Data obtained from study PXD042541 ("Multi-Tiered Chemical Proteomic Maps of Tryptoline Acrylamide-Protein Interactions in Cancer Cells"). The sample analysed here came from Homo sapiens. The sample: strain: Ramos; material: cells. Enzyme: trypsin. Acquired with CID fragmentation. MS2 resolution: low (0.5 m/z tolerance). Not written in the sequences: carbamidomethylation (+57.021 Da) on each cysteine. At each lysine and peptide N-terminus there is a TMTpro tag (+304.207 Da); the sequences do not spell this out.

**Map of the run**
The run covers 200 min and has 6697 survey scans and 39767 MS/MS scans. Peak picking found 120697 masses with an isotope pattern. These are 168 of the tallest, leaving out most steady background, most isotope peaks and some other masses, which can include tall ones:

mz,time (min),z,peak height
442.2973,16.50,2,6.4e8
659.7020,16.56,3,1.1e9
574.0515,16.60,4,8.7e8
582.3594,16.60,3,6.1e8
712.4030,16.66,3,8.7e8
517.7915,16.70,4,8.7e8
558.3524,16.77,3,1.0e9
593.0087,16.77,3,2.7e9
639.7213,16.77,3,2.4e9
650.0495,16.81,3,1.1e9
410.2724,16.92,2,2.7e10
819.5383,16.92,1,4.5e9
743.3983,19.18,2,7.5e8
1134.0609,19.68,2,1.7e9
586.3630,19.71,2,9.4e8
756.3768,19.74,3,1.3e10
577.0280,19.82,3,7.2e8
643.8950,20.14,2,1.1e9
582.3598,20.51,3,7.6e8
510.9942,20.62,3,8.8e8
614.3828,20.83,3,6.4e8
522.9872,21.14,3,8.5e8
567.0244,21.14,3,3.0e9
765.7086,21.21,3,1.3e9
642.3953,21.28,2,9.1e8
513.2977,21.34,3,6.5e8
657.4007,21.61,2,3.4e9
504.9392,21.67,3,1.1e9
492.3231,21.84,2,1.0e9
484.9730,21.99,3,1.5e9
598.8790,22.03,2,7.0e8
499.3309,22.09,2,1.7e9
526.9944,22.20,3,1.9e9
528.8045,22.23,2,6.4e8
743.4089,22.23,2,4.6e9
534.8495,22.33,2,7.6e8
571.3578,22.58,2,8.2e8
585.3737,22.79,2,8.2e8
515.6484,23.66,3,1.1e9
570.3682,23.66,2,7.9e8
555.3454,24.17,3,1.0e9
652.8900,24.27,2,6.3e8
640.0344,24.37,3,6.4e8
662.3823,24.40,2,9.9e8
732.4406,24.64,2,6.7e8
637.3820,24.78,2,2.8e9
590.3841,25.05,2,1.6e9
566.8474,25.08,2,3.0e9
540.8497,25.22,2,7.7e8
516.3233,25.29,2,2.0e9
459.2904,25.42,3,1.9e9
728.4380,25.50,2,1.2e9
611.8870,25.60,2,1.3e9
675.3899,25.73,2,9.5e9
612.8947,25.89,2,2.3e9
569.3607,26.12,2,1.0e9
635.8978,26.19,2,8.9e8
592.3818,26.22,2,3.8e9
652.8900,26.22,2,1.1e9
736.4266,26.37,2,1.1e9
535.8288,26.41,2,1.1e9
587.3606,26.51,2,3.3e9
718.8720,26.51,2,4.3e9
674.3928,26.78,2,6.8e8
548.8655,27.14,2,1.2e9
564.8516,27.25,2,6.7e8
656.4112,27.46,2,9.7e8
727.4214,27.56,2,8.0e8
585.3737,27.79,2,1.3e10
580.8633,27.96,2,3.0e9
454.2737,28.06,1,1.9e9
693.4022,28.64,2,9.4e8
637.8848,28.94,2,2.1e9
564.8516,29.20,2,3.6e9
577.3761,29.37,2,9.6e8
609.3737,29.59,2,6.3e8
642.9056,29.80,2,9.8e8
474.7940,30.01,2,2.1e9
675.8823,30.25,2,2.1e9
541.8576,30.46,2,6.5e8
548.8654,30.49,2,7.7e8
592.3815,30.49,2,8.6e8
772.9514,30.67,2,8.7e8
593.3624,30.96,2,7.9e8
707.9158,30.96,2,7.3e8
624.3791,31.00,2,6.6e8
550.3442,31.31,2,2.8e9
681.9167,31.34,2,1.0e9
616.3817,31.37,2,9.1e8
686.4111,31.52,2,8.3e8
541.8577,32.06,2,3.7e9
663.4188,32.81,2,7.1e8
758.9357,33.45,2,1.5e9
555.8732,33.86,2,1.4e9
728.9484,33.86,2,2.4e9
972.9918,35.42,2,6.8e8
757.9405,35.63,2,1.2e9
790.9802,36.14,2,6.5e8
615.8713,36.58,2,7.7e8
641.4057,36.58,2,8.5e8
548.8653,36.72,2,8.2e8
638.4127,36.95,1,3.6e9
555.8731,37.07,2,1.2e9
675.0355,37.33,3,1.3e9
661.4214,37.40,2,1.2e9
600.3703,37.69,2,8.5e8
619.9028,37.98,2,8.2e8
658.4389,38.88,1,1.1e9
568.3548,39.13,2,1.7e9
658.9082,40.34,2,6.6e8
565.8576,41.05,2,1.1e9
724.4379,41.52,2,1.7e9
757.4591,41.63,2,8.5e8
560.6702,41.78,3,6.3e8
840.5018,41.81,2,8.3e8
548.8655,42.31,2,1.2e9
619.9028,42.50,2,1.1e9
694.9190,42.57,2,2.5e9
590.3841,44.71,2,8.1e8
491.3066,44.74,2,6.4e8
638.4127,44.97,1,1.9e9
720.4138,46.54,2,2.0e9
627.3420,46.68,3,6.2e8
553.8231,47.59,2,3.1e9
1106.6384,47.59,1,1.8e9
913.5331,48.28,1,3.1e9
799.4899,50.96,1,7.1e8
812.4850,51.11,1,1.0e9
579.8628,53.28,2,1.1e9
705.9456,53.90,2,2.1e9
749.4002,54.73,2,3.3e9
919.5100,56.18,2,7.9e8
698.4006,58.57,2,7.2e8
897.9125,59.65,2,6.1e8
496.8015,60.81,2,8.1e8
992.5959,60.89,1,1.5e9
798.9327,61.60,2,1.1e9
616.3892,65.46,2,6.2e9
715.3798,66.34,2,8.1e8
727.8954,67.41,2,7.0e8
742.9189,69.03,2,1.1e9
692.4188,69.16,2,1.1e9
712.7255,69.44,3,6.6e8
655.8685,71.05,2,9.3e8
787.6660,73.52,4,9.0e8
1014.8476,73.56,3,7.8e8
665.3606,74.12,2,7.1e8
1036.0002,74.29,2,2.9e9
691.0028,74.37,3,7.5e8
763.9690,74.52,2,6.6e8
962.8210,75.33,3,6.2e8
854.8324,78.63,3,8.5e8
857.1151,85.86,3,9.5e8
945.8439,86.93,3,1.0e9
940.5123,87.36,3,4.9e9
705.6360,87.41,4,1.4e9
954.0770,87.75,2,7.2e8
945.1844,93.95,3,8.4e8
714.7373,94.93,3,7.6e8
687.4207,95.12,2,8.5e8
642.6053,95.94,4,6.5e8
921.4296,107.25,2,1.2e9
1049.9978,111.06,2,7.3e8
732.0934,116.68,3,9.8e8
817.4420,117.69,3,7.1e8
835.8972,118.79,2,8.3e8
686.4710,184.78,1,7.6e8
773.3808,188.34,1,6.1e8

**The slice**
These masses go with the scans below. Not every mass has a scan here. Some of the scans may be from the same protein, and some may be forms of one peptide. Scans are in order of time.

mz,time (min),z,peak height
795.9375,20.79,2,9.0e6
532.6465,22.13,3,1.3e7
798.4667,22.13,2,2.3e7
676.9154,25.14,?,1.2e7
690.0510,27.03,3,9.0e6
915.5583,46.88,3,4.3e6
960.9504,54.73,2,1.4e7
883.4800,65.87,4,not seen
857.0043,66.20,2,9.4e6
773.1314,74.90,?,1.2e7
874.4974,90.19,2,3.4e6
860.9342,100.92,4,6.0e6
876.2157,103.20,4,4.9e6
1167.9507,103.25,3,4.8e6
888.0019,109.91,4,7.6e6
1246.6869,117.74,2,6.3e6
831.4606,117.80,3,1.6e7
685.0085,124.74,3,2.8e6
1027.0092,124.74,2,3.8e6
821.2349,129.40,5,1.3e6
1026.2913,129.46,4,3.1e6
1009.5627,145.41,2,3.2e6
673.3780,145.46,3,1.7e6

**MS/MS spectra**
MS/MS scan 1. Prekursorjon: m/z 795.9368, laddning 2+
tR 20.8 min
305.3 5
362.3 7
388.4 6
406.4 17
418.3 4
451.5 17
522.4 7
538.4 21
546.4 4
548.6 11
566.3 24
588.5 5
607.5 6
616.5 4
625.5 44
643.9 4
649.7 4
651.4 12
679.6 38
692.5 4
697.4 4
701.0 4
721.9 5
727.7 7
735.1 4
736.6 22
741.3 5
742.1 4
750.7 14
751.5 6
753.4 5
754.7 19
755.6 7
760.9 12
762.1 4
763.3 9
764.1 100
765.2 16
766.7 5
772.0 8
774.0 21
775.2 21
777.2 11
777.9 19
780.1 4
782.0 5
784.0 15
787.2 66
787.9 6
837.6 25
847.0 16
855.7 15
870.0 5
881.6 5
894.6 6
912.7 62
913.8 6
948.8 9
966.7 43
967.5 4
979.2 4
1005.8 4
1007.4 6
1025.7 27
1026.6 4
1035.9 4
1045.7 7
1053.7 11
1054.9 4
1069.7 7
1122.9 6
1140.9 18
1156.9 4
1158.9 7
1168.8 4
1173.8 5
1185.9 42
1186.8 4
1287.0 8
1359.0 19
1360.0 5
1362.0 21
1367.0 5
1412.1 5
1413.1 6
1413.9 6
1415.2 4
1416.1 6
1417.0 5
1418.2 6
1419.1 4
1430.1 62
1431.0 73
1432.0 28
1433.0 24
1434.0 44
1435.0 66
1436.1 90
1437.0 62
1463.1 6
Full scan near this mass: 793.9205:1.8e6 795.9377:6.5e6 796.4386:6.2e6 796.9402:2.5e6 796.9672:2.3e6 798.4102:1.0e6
ID: TCLGTESSK
Confidence: very high
Source protein: Consortin (CNST, Q6PJW8)
Matched peaks:
406.4  b1
451.5  y1
538.4  a2 or y2
548.6  b2-H2O
566.3  b2
607.5  y3-H2O
625.5  y3
679.6  b3
736.6  b4
754.7  y4
755.6  y4 isotope
787.2  prec-H2O++
837.6  b5
855.7  y5
894.6  y6-H2O
912.7  y6
913.8  y6 isotope
966.7  b6
967.5  b6 isotope
1025.7  y7
1026.6  y7 isotope
1053.7  b7
1054.9  b7 isotope
1140.9  b8
1168.8  y8-NH3
1185.9  y8
1186.8  y8 isotope

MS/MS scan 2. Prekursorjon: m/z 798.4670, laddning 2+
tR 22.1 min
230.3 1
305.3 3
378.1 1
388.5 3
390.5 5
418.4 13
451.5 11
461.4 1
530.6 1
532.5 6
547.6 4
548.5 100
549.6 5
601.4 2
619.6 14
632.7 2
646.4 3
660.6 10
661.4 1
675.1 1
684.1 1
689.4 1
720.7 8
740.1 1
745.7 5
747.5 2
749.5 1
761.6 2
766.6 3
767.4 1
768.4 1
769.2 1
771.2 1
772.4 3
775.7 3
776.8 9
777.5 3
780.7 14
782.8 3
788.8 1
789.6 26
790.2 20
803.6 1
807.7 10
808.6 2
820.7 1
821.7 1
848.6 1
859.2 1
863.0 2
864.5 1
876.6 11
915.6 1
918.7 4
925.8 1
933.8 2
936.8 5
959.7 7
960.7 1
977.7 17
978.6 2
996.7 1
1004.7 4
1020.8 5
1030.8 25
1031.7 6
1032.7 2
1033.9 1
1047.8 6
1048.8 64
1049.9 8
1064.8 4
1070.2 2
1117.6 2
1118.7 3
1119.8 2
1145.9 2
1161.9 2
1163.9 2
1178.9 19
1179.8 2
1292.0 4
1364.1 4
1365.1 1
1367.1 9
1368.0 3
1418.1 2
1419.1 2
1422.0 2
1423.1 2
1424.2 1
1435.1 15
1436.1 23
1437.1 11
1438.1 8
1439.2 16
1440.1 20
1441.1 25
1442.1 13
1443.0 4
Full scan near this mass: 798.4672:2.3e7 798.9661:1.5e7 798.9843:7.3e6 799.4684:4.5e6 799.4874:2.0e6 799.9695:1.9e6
ID: LNQESTAPK
Confidence: very high
Source protein: Mediator of DNA damage checkpoint protein 1 (MDC1, Q14676)
Matched peaks:
390.5  a1
418.4  b1
451.5  y1
532.5  b2
548.5  y2
549.6  y2 isotope
619.6  y3
632.7  a3
660.6  b3
720.7  y4
761.6  a4
807.7  y5
808.6  y5 isotope
876.6  b5
918.7  y6-H2O
936.8  y6
959.7  b6-H2O
977.7  b6
978.6  b6 isotope
1030.8  b7-H2O
1047.8  y7-NH3
1048.8  b7
1049.9  b7 isotope
1064.8  y7
1178.9  y8
1179.8  y8 isotope

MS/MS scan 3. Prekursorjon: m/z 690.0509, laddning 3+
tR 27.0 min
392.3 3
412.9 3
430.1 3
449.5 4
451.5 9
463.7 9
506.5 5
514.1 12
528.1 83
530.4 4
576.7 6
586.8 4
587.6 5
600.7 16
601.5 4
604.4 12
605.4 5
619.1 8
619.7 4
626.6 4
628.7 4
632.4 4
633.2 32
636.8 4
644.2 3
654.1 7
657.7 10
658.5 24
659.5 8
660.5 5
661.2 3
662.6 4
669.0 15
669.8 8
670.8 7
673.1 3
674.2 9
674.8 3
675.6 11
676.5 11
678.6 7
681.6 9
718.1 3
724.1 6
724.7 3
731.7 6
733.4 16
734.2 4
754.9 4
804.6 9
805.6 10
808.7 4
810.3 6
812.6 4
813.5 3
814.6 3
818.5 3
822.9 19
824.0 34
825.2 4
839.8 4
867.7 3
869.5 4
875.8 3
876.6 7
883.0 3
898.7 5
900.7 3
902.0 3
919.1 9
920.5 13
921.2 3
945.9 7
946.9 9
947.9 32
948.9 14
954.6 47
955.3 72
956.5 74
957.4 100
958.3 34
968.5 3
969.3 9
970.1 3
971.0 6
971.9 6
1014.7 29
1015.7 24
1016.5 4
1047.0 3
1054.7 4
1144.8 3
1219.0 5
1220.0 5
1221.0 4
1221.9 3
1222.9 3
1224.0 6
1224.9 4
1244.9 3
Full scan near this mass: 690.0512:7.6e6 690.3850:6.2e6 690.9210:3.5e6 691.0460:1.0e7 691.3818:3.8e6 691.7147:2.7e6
ID: SKTEPLISPGCDR
Confidence: very high
Source protein: Consortin (CNST, Q6PJW8)
Matched peaks:
392.3  b1
463.7  b3++
528.1  b4++
604.4  y5
605.4  y5 isotope
633.2  b6++
674.2  y6-NH3
733.4  b8++
804.6  y7
947.9  b12++
1014.7  y9
1015.7  y9 isotope
1054.7  b4

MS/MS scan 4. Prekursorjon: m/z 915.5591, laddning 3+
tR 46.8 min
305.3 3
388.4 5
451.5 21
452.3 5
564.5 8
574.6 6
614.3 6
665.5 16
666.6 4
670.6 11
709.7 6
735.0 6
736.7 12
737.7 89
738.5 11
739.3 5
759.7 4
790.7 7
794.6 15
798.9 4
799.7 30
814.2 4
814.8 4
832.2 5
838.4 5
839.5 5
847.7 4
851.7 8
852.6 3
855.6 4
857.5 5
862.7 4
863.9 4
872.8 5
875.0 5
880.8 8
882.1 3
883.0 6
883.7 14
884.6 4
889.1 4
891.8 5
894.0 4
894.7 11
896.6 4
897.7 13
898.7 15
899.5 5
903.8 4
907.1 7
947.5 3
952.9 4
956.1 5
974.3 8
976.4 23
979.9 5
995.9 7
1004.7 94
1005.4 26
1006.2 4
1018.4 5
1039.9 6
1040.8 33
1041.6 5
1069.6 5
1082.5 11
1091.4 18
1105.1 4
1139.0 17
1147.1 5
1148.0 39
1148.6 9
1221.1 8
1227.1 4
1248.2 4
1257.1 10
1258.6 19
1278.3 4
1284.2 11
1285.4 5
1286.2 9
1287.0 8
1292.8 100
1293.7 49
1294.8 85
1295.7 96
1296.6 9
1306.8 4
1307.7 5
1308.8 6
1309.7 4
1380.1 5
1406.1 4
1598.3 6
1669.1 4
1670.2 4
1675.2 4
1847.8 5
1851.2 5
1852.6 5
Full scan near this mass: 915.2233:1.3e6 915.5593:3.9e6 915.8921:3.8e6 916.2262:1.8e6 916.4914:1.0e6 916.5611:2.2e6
ID: KPPTDEELKETIK
Confidence: very high
Source protein: Protein DEK (DEK, P35659)
Matched peaks:
451.5  y1
452.3  y1 isotope
564.5  y2
574.6  b5++
665.5  y3
666.6  y3 isotope
670.6  y6++
709.7  a1
735.0  y7++
737.7  b1
738.5  b1 isotope
794.6  y4
799.7  y8++
898.7  y10-H2O++
903.8  a3
956.1  y11++
976.4  b9++
1004.7  y12++
1040.8  b10++
1082.5  b11-H2O++
1091.4  b11++
1139.0  b12-H2O++
1148.0  b12++
1227.1  y5

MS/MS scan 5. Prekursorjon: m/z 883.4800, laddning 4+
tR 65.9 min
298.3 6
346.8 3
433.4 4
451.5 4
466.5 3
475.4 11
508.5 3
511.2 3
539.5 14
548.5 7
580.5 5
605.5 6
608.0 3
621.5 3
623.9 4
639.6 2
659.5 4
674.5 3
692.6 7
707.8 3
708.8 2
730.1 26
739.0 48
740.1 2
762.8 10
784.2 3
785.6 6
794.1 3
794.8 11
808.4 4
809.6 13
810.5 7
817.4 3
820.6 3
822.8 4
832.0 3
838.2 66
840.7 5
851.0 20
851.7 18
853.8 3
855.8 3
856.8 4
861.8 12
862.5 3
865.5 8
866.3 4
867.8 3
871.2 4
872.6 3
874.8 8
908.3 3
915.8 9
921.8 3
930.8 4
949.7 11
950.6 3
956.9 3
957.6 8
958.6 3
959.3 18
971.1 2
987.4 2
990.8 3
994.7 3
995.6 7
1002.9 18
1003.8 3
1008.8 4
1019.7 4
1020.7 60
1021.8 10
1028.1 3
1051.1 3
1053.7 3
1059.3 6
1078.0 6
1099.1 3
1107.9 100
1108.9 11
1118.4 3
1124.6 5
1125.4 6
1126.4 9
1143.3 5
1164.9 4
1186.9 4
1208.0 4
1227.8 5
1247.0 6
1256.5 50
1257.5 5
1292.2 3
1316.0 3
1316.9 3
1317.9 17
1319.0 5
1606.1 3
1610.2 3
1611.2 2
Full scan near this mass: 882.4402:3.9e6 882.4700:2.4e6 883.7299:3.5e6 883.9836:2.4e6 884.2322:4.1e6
ID: QDGSQEAPEAPLSSELEPFHPKPK
Confidence: very high
Source protein: Mediator of DNA damage checkpoint protein 1 (MDC1, Q14676)
Matched peaks:
451.5  y1
475.4  b6++
539.5  y4++
605.5  b3
692.6  b4
730.1  y7++
739.0  y14+++
762.8  y15+++
794.8  y8++
820.6  b5
838.2  y17+++
851.7  b14++
861.8  y18+++
915.8  y10++ or b15++
949.7  b6
950.6  b6 isotope
959.3  y11++
1002.9  y12++
1020.7  b7
1021.8  b7 isotope
1059.3  y13++
1078.0  y4
1107.9  y14++
1143.3  y15++
1208.0  y16++
1227.8  b20++
1256.5  y17++
1317.9  b10
1319.0  b10 isotope

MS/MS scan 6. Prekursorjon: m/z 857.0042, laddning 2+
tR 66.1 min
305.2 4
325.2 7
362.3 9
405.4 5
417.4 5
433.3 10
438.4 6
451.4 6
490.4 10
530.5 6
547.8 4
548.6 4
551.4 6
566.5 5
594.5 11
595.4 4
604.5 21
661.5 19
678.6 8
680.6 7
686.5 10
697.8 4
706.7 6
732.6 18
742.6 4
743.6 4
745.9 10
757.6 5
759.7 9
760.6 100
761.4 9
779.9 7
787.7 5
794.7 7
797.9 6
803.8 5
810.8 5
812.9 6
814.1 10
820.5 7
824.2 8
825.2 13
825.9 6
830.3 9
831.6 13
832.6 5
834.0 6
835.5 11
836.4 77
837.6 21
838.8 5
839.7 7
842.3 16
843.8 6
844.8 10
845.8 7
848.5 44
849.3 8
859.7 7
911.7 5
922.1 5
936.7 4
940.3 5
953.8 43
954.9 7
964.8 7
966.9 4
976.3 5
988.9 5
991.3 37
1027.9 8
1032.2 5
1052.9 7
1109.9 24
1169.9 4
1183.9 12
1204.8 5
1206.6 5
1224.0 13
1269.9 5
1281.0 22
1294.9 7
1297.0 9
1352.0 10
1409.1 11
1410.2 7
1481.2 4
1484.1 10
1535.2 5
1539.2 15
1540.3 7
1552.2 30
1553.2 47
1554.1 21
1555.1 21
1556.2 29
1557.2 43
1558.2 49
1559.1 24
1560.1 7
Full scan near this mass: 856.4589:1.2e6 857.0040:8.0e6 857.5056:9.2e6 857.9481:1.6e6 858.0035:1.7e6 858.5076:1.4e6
ID: GAGNGVVPAGVILER
Confidence: very high
Source protein: Mediator of DNA damage checkpoint protein 1 (MDC1, Q14676)
Matched peaks:
405.4  a2
417.4  y3
490.4  b3
530.5  y4
604.5  b4
661.5  b5
686.5  y6
732.6  a6
742.6  b6-H2O
743.6  b6-NH3
760.6  b6
848.5  prec-H2O++
859.7  b7
936.7  y9-NH3
953.8  y9
954.9  y9 isotope
1027.9  b9
1052.9  y10
1109.9  y11
1183.9  b11
1224.0  y12
1281.0  y13
1297.0  b12
1352.0  y14
1539.2  b14
1540.3  b14 isotope

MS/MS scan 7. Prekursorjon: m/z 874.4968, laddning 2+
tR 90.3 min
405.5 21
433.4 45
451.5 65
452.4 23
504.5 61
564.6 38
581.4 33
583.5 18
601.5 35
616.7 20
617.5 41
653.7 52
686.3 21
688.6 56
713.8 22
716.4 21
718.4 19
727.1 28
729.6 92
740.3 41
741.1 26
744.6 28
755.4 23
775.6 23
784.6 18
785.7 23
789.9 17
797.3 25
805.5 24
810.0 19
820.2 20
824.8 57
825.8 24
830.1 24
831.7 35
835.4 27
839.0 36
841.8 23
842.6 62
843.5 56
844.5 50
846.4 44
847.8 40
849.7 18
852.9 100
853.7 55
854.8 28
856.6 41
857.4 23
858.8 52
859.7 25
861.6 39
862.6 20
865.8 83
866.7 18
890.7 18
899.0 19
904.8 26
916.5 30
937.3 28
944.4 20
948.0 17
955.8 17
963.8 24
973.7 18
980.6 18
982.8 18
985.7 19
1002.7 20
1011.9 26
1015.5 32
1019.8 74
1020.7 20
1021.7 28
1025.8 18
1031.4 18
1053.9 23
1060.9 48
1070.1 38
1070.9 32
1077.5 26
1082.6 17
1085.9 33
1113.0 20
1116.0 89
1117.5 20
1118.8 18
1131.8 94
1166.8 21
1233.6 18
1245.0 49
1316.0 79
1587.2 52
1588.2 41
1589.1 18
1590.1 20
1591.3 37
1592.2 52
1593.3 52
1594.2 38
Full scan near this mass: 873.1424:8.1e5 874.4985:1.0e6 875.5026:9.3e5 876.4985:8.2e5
ID: QALASEDVTALLGR
Confidence: very high
Source protein: Lysine-specific demethylase 5C (KDM5C, P41229)
Matched peaks:
405.5  a1
433.4  b1
504.5  b2
617.5  b3
688.6  b4
729.6  y7
775.6  b5
865.8  prec-H2O++
904.8  b6
973.7  y9
1002.7  b7-NH3
1019.8  b7
1020.7  b7 isotope
1060.9  y10
1118.8  b8
1131.8  y11
1245.0  y12
1316.0  y13

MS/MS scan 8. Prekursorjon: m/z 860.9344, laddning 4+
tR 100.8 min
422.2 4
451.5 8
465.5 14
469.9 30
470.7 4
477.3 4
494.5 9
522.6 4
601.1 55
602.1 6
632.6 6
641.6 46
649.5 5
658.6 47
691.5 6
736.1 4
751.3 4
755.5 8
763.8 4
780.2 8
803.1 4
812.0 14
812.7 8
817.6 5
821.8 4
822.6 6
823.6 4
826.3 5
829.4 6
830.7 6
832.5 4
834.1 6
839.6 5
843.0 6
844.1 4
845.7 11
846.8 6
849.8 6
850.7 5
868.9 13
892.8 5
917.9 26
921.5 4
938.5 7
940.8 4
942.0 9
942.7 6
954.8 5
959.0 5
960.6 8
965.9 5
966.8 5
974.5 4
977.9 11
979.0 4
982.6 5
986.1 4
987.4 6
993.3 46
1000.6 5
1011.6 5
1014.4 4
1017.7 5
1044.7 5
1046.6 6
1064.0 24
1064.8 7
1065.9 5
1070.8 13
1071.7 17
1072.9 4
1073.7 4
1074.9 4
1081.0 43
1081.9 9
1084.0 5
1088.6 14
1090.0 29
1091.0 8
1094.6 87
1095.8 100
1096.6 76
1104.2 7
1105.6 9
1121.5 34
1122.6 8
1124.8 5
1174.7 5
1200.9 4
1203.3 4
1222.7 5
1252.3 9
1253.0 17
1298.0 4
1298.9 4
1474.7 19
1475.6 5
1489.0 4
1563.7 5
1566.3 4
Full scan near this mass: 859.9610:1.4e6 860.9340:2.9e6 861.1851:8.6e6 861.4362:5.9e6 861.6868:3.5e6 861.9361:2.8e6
ID: CPEGTKPMLIFAGDDFDVTEDYRR
Confidence: very high
Source protein: Ribosome production factor 2 homolog (RPF2, Q9H7B2)
Matched peaks:
465.5  b1
469.9  y7++
494.5  y3
601.1  y9++ or y15-H2O+++
641.6  b6++
658.6  y10++
755.5  b8++
812.0  b9++
868.9  b10++
938.5  y7
942.0  b11++
960.6  y22+++
977.9  b12++
993.3  y23+++
1064.0  b14++
1071.7  y18-H2O++
1121.5  b15++
1252.3  b17++

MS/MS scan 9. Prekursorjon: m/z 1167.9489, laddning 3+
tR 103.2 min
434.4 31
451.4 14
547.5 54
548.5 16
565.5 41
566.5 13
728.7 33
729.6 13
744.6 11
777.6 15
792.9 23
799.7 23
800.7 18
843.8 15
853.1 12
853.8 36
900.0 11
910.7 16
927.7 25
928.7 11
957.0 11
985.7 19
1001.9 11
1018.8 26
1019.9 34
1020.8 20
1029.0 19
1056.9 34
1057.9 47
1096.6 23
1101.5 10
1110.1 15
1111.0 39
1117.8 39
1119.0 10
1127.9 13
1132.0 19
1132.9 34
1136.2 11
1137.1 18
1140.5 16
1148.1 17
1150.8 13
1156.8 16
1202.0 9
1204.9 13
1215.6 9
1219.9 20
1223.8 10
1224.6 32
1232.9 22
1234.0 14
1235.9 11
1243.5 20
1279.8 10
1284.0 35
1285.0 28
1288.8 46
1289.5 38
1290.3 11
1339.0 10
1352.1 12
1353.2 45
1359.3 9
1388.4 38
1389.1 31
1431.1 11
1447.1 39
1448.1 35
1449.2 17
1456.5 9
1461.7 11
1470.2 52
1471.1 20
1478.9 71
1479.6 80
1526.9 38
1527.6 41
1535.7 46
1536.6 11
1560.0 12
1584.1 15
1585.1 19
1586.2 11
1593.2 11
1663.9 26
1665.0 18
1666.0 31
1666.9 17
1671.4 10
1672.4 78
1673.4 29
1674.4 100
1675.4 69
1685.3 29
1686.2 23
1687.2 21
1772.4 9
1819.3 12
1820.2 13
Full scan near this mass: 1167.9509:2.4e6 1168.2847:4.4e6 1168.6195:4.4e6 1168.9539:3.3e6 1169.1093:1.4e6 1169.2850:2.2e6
ID: ELPGSTELTGSTNLITHYNLEQAYNK
Confidence: very high
Source protein: Mediator of RNA polymerase II transcription subunit 19 (MED19, A0JLT2)
Matched peaks:
434.4  b1
451.4  y1
547.5  b2
548.5  b2 isotope
565.5  y2
566.5  y2 isotope
728.7  y3
729.6  y3 isotope
792.9  y10++
799.7  y4
853.1  b14++
910.7  y5-NH3
927.7  y5
928.7  y5 isotope
1018.8  b7
1019.9  b17-H2O++
1029.0  b17++
1056.9  y6
1101.5  b18-H2O++
1132.0  b8
1223.8  b20++
1232.9  b9
1234.0  b9 isotope
1284.0  y8
1285.0  y8 isotope
1447.1  y9
1448.1  y9 isotope
1584.1  y10
1685.3  y11
1686.2  y11 isotope

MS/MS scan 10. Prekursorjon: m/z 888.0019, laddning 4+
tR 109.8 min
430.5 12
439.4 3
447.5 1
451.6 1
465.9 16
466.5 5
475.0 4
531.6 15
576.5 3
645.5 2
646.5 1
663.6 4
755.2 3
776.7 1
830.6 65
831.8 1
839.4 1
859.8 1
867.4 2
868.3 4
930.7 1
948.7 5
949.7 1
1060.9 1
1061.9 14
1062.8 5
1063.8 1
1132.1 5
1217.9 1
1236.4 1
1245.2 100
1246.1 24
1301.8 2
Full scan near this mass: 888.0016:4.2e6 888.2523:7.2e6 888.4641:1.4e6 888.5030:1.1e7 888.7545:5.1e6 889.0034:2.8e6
ID: AAESLTAIPEPASPQLLETPIHASQIQK
Confidence: high
Source protein: Mediator of DNA damage checkpoint protein 1 (MDC1, Q14676)
Matched peaks:
430.5  b2-NH3 or b6-H2O++
439.4  b6++
475.0  b7++
531.6  b8++
576.5  b3
755.2  y18+++
830.6  y20+++
868.3  y21+++
948.7  b7
949.7  b7 isotope
1061.9  b8
1062.8  b8 isotope
1132.1  y18++

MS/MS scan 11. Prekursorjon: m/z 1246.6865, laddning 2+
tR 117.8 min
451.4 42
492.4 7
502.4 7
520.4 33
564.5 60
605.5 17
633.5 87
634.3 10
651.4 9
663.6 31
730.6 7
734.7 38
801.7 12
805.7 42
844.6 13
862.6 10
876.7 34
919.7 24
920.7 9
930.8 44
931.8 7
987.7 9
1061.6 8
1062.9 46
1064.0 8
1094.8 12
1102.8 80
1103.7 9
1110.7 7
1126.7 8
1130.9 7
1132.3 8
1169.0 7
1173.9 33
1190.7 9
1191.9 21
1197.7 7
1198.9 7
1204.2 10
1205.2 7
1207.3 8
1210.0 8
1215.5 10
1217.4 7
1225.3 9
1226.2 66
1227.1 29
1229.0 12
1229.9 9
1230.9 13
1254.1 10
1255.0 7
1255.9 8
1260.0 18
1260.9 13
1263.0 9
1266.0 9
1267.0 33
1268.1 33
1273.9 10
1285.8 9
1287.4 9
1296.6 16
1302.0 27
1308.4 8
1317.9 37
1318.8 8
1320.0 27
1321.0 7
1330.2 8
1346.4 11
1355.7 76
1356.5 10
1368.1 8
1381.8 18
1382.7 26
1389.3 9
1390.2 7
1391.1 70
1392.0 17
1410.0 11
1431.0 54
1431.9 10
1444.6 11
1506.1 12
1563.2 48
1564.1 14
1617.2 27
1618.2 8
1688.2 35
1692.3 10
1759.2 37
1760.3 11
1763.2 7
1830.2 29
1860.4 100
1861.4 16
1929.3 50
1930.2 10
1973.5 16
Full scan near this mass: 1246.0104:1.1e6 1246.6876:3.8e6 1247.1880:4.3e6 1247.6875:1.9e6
ID: SQLPAEGDAGAEWAAAVLK
Confidence: very high
Source protein: Mediator of DNA damage checkpoint protein 1 (MDC1, Q14676)
Matched peaks:
451.4  y1
492.4  a2
502.4  b2-H2O
520.4  b2
564.5  y2
605.5  a3
633.5  b3
663.6  y3
730.6  b4
734.7  y4
801.7  b5
805.7  y5
876.7  y6
930.8  b6
931.8  b6 isotope
987.7  b7
1062.9  y7
1064.0  y7 isotope
1102.8  b8
1103.7  b8 isotope
1173.9  b9
1191.9  y8
1230.9  b10
1263.0  y9
1273.9  a11
1302.0  b11 or y10-H2O
1320.0  y10
1321.0  y10 isotope
1391.1  y11
1392.0  y11 isotope
1431.0  b12
1431.9  b12 isotope
1506.1  y12
1563.2  y13
1564.1  y13 isotope
1617.2  b13
1618.2  b13 isotope
1688.2  b14
1692.3  y14
1759.2  b15
1760.3  b15 isotope
1763.2  y15
1830.2  b16
1860.4  y16
1861.4  y16 isotope
1929.3  b17
1930.2  b17 isotope
1973.5  y17

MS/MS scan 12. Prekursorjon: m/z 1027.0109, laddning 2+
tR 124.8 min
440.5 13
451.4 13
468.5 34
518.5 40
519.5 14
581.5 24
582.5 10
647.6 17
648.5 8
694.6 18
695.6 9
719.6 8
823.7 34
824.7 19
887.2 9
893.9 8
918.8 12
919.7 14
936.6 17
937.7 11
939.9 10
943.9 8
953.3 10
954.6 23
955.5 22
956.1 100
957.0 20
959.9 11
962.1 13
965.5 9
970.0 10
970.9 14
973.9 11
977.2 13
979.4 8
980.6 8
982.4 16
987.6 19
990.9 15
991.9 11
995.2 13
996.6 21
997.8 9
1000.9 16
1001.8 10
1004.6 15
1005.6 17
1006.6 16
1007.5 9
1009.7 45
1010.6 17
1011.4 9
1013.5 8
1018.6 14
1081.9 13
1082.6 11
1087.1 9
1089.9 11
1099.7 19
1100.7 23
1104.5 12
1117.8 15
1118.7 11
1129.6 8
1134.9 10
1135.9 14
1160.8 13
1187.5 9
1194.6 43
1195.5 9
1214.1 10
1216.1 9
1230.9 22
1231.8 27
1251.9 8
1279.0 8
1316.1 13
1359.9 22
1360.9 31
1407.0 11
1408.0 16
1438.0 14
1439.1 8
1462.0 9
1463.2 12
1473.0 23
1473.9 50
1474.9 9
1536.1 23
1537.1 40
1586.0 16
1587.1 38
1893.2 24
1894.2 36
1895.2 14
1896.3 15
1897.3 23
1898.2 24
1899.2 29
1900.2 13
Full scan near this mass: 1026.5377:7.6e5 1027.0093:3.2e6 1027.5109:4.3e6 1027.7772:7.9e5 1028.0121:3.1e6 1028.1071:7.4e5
ID: YILEMYCEEPFVR
Confidence: very high
Source protein: Pseudouridylate synthase 1 homolog (PUS1, Q9Y606)
Matched peaks:
440.5  a1
468.5  b1
518.5  y4
519.5  y4 isotope
581.5  b2
582.5  b2 isotope
647.6  y5
648.5  y5 isotope
694.6  b3
695.6  b3 isotope
823.7  b4
824.7  b4 isotope
936.6  y7
937.7  y7 isotope
954.6  b5
1082.6  y8-NH3
1099.7  y8
1117.8  b6
1118.7  b6 isotope
1230.9  y9
1359.9  y10
1407.0  b8
1473.0  y11
1586.0  y12

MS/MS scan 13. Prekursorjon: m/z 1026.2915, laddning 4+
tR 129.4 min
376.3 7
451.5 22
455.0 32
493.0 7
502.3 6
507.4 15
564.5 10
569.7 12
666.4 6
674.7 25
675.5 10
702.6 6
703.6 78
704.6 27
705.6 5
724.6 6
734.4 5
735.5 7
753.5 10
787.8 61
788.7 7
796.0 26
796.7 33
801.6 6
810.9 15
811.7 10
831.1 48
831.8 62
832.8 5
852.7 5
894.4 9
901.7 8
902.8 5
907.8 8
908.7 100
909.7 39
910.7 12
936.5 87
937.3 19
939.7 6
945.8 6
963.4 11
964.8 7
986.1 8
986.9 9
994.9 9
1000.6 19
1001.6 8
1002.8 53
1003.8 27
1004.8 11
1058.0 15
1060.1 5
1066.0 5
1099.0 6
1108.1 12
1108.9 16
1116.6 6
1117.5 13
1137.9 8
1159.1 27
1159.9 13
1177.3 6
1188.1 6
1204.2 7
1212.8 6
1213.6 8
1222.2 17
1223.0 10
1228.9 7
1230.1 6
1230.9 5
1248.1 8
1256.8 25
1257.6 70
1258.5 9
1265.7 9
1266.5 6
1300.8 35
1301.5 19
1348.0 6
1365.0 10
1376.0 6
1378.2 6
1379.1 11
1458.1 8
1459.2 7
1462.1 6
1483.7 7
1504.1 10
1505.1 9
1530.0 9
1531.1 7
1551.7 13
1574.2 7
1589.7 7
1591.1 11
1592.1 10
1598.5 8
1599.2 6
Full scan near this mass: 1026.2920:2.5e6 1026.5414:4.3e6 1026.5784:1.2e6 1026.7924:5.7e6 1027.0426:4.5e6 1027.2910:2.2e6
ID: AMPVPTTPEFQSPVTTDQPISPEPITQPSCIK
Confidence: very high
Source protein: Mediator of DNA damage checkpoint protein 1 (MDC1, Q14676)
Matched peaks:
376.3  b1
451.5  y1
455.0  y5++
507.4  b2
564.5  y2
569.7  y7++
674.7  y9++
703.6  b4
704.6  b4 isotope
724.6  y3
787.8  y11++
811.7  y4
831.1  y12++
901.7  b6
902.8  b6 isotope
908.7  y5
909.7  y5 isotope
936.5  y14++
986.1  b16-H2O++
1002.8  b7
1003.8  b7 isotope
1058.0  y16++
1116.6  b18++
1137.9  y7
1212.8  b20-H2O++
1228.9  b9
1230.1  b9 isotope
1376.0  b10
1591.1  b12
1592.1  b12 isotope

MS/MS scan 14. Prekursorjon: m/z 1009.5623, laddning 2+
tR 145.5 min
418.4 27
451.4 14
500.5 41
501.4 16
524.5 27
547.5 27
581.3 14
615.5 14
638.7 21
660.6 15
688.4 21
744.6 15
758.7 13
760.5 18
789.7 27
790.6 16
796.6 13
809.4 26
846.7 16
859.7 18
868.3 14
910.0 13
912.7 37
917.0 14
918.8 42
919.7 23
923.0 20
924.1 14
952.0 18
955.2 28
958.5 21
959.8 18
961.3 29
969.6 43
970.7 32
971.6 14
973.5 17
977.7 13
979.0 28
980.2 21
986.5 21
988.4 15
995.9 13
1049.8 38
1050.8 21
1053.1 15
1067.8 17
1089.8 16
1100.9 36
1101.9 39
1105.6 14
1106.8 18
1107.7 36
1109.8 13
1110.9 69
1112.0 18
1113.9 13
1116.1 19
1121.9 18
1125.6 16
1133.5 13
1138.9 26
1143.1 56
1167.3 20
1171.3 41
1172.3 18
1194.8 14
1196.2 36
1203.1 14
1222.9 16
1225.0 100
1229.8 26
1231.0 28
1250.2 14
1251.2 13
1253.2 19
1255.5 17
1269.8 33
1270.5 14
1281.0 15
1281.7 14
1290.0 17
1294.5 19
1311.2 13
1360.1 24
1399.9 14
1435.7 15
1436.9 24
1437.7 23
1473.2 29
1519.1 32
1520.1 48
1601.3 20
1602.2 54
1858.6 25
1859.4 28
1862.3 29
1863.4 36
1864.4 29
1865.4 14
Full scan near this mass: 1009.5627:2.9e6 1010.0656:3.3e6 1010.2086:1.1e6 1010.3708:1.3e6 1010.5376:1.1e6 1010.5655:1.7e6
ID: IELEEMGPSLDLVLR
Confidence: high
Source protein: Ribosome production factor 2 homolog (RPF2, Q9H7B2)
Matched peaks:
418.4  b1
500.5  y4
501.4  y4 isotope
547.5  b2
615.5  y5
660.6  b3
789.7  b4
790.6  b4 isotope
912.7  y8
918.8  b5
919.7  b5 isotope
969.6  y9
970.7  y9 isotope
1049.8  b6
1050.8  b6 isotope
1100.9  y10
1106.8  b7
1229.8  y11
1519.1  b11

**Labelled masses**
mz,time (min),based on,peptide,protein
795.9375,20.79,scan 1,TCLGTESSK,CNST
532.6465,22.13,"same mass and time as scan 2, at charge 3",LNQESTAPK,MDC1
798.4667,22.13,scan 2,LNQESTAPK,MDC1
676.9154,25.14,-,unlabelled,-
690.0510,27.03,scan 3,SKTEPLISPGCDR,CNST
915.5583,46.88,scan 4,KPPTDEELKETIK,DEK
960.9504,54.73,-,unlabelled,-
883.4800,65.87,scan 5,QDGSQEAPEAPLSSELEPFHPKPK,MDC1
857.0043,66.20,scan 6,GAGNGVVPAGVILER,MDC1
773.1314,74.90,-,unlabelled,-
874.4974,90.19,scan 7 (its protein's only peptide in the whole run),QALASEDVTALLGR,KDM5C (rests on one peptide)
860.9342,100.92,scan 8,CPEGTKPMLIFAGDDFDVTEDYRR,RPF2
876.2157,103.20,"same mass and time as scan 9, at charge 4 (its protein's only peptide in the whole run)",ELPGSTELTGSTNLITHYNLEQAYNK,MED19 (rests on one peptide)
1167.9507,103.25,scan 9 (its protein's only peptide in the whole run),ELPGSTELTGSTNLITHYNLEQAYNK,MED19 (rests on one peptide)
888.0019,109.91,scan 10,AAESLTAIPEPASPQLLETPIHASQIQK,MDC1
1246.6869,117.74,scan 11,SQLPAEGDAGAEWAAAVLK,MDC1
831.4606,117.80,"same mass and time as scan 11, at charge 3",SQLPAEGDAGAEWAAAVLK,MDC1
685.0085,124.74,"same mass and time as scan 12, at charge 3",YILEMYCEEPFVR,PUS1
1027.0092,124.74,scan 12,YILEMYCEEPFVR,PUS1
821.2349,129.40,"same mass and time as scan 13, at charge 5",AMPVPTTPEFQSPVTTDQPISPEPITQPSCIK,MDC1
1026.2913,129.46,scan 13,AMPVPTTPEFQSPVTTDQPISPEPITQPSCIK,MDC1
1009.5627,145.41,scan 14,IELEEMGPSLDLVLR,RPF2
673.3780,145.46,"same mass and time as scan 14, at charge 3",IELEEMGPSLDLVLR,RPF2

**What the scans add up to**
- Scans 1 and 3: 2 peptides of Consortin (CNST, Q6PJW8). These scans cover residues 316-324 and 429-441 of its 725 residues.
- Scans 2, 5, 6, 10, 11 and 13: 6 peptides of Mediator of DNA damage checkpoint protein 1 (MDC1, Q14676). These scans cover residues 277-291, 598-616, 1083-1106, 1691-1722, 1763-1790 and 1886-1894 of its 2089 residues.
- Scans 8 and 14: 2 peptides of Ribosome production factor 2 homolog (RPF2, Q9H7B2). These scans cover residues 135-158 and 212-226 of its 306 residues.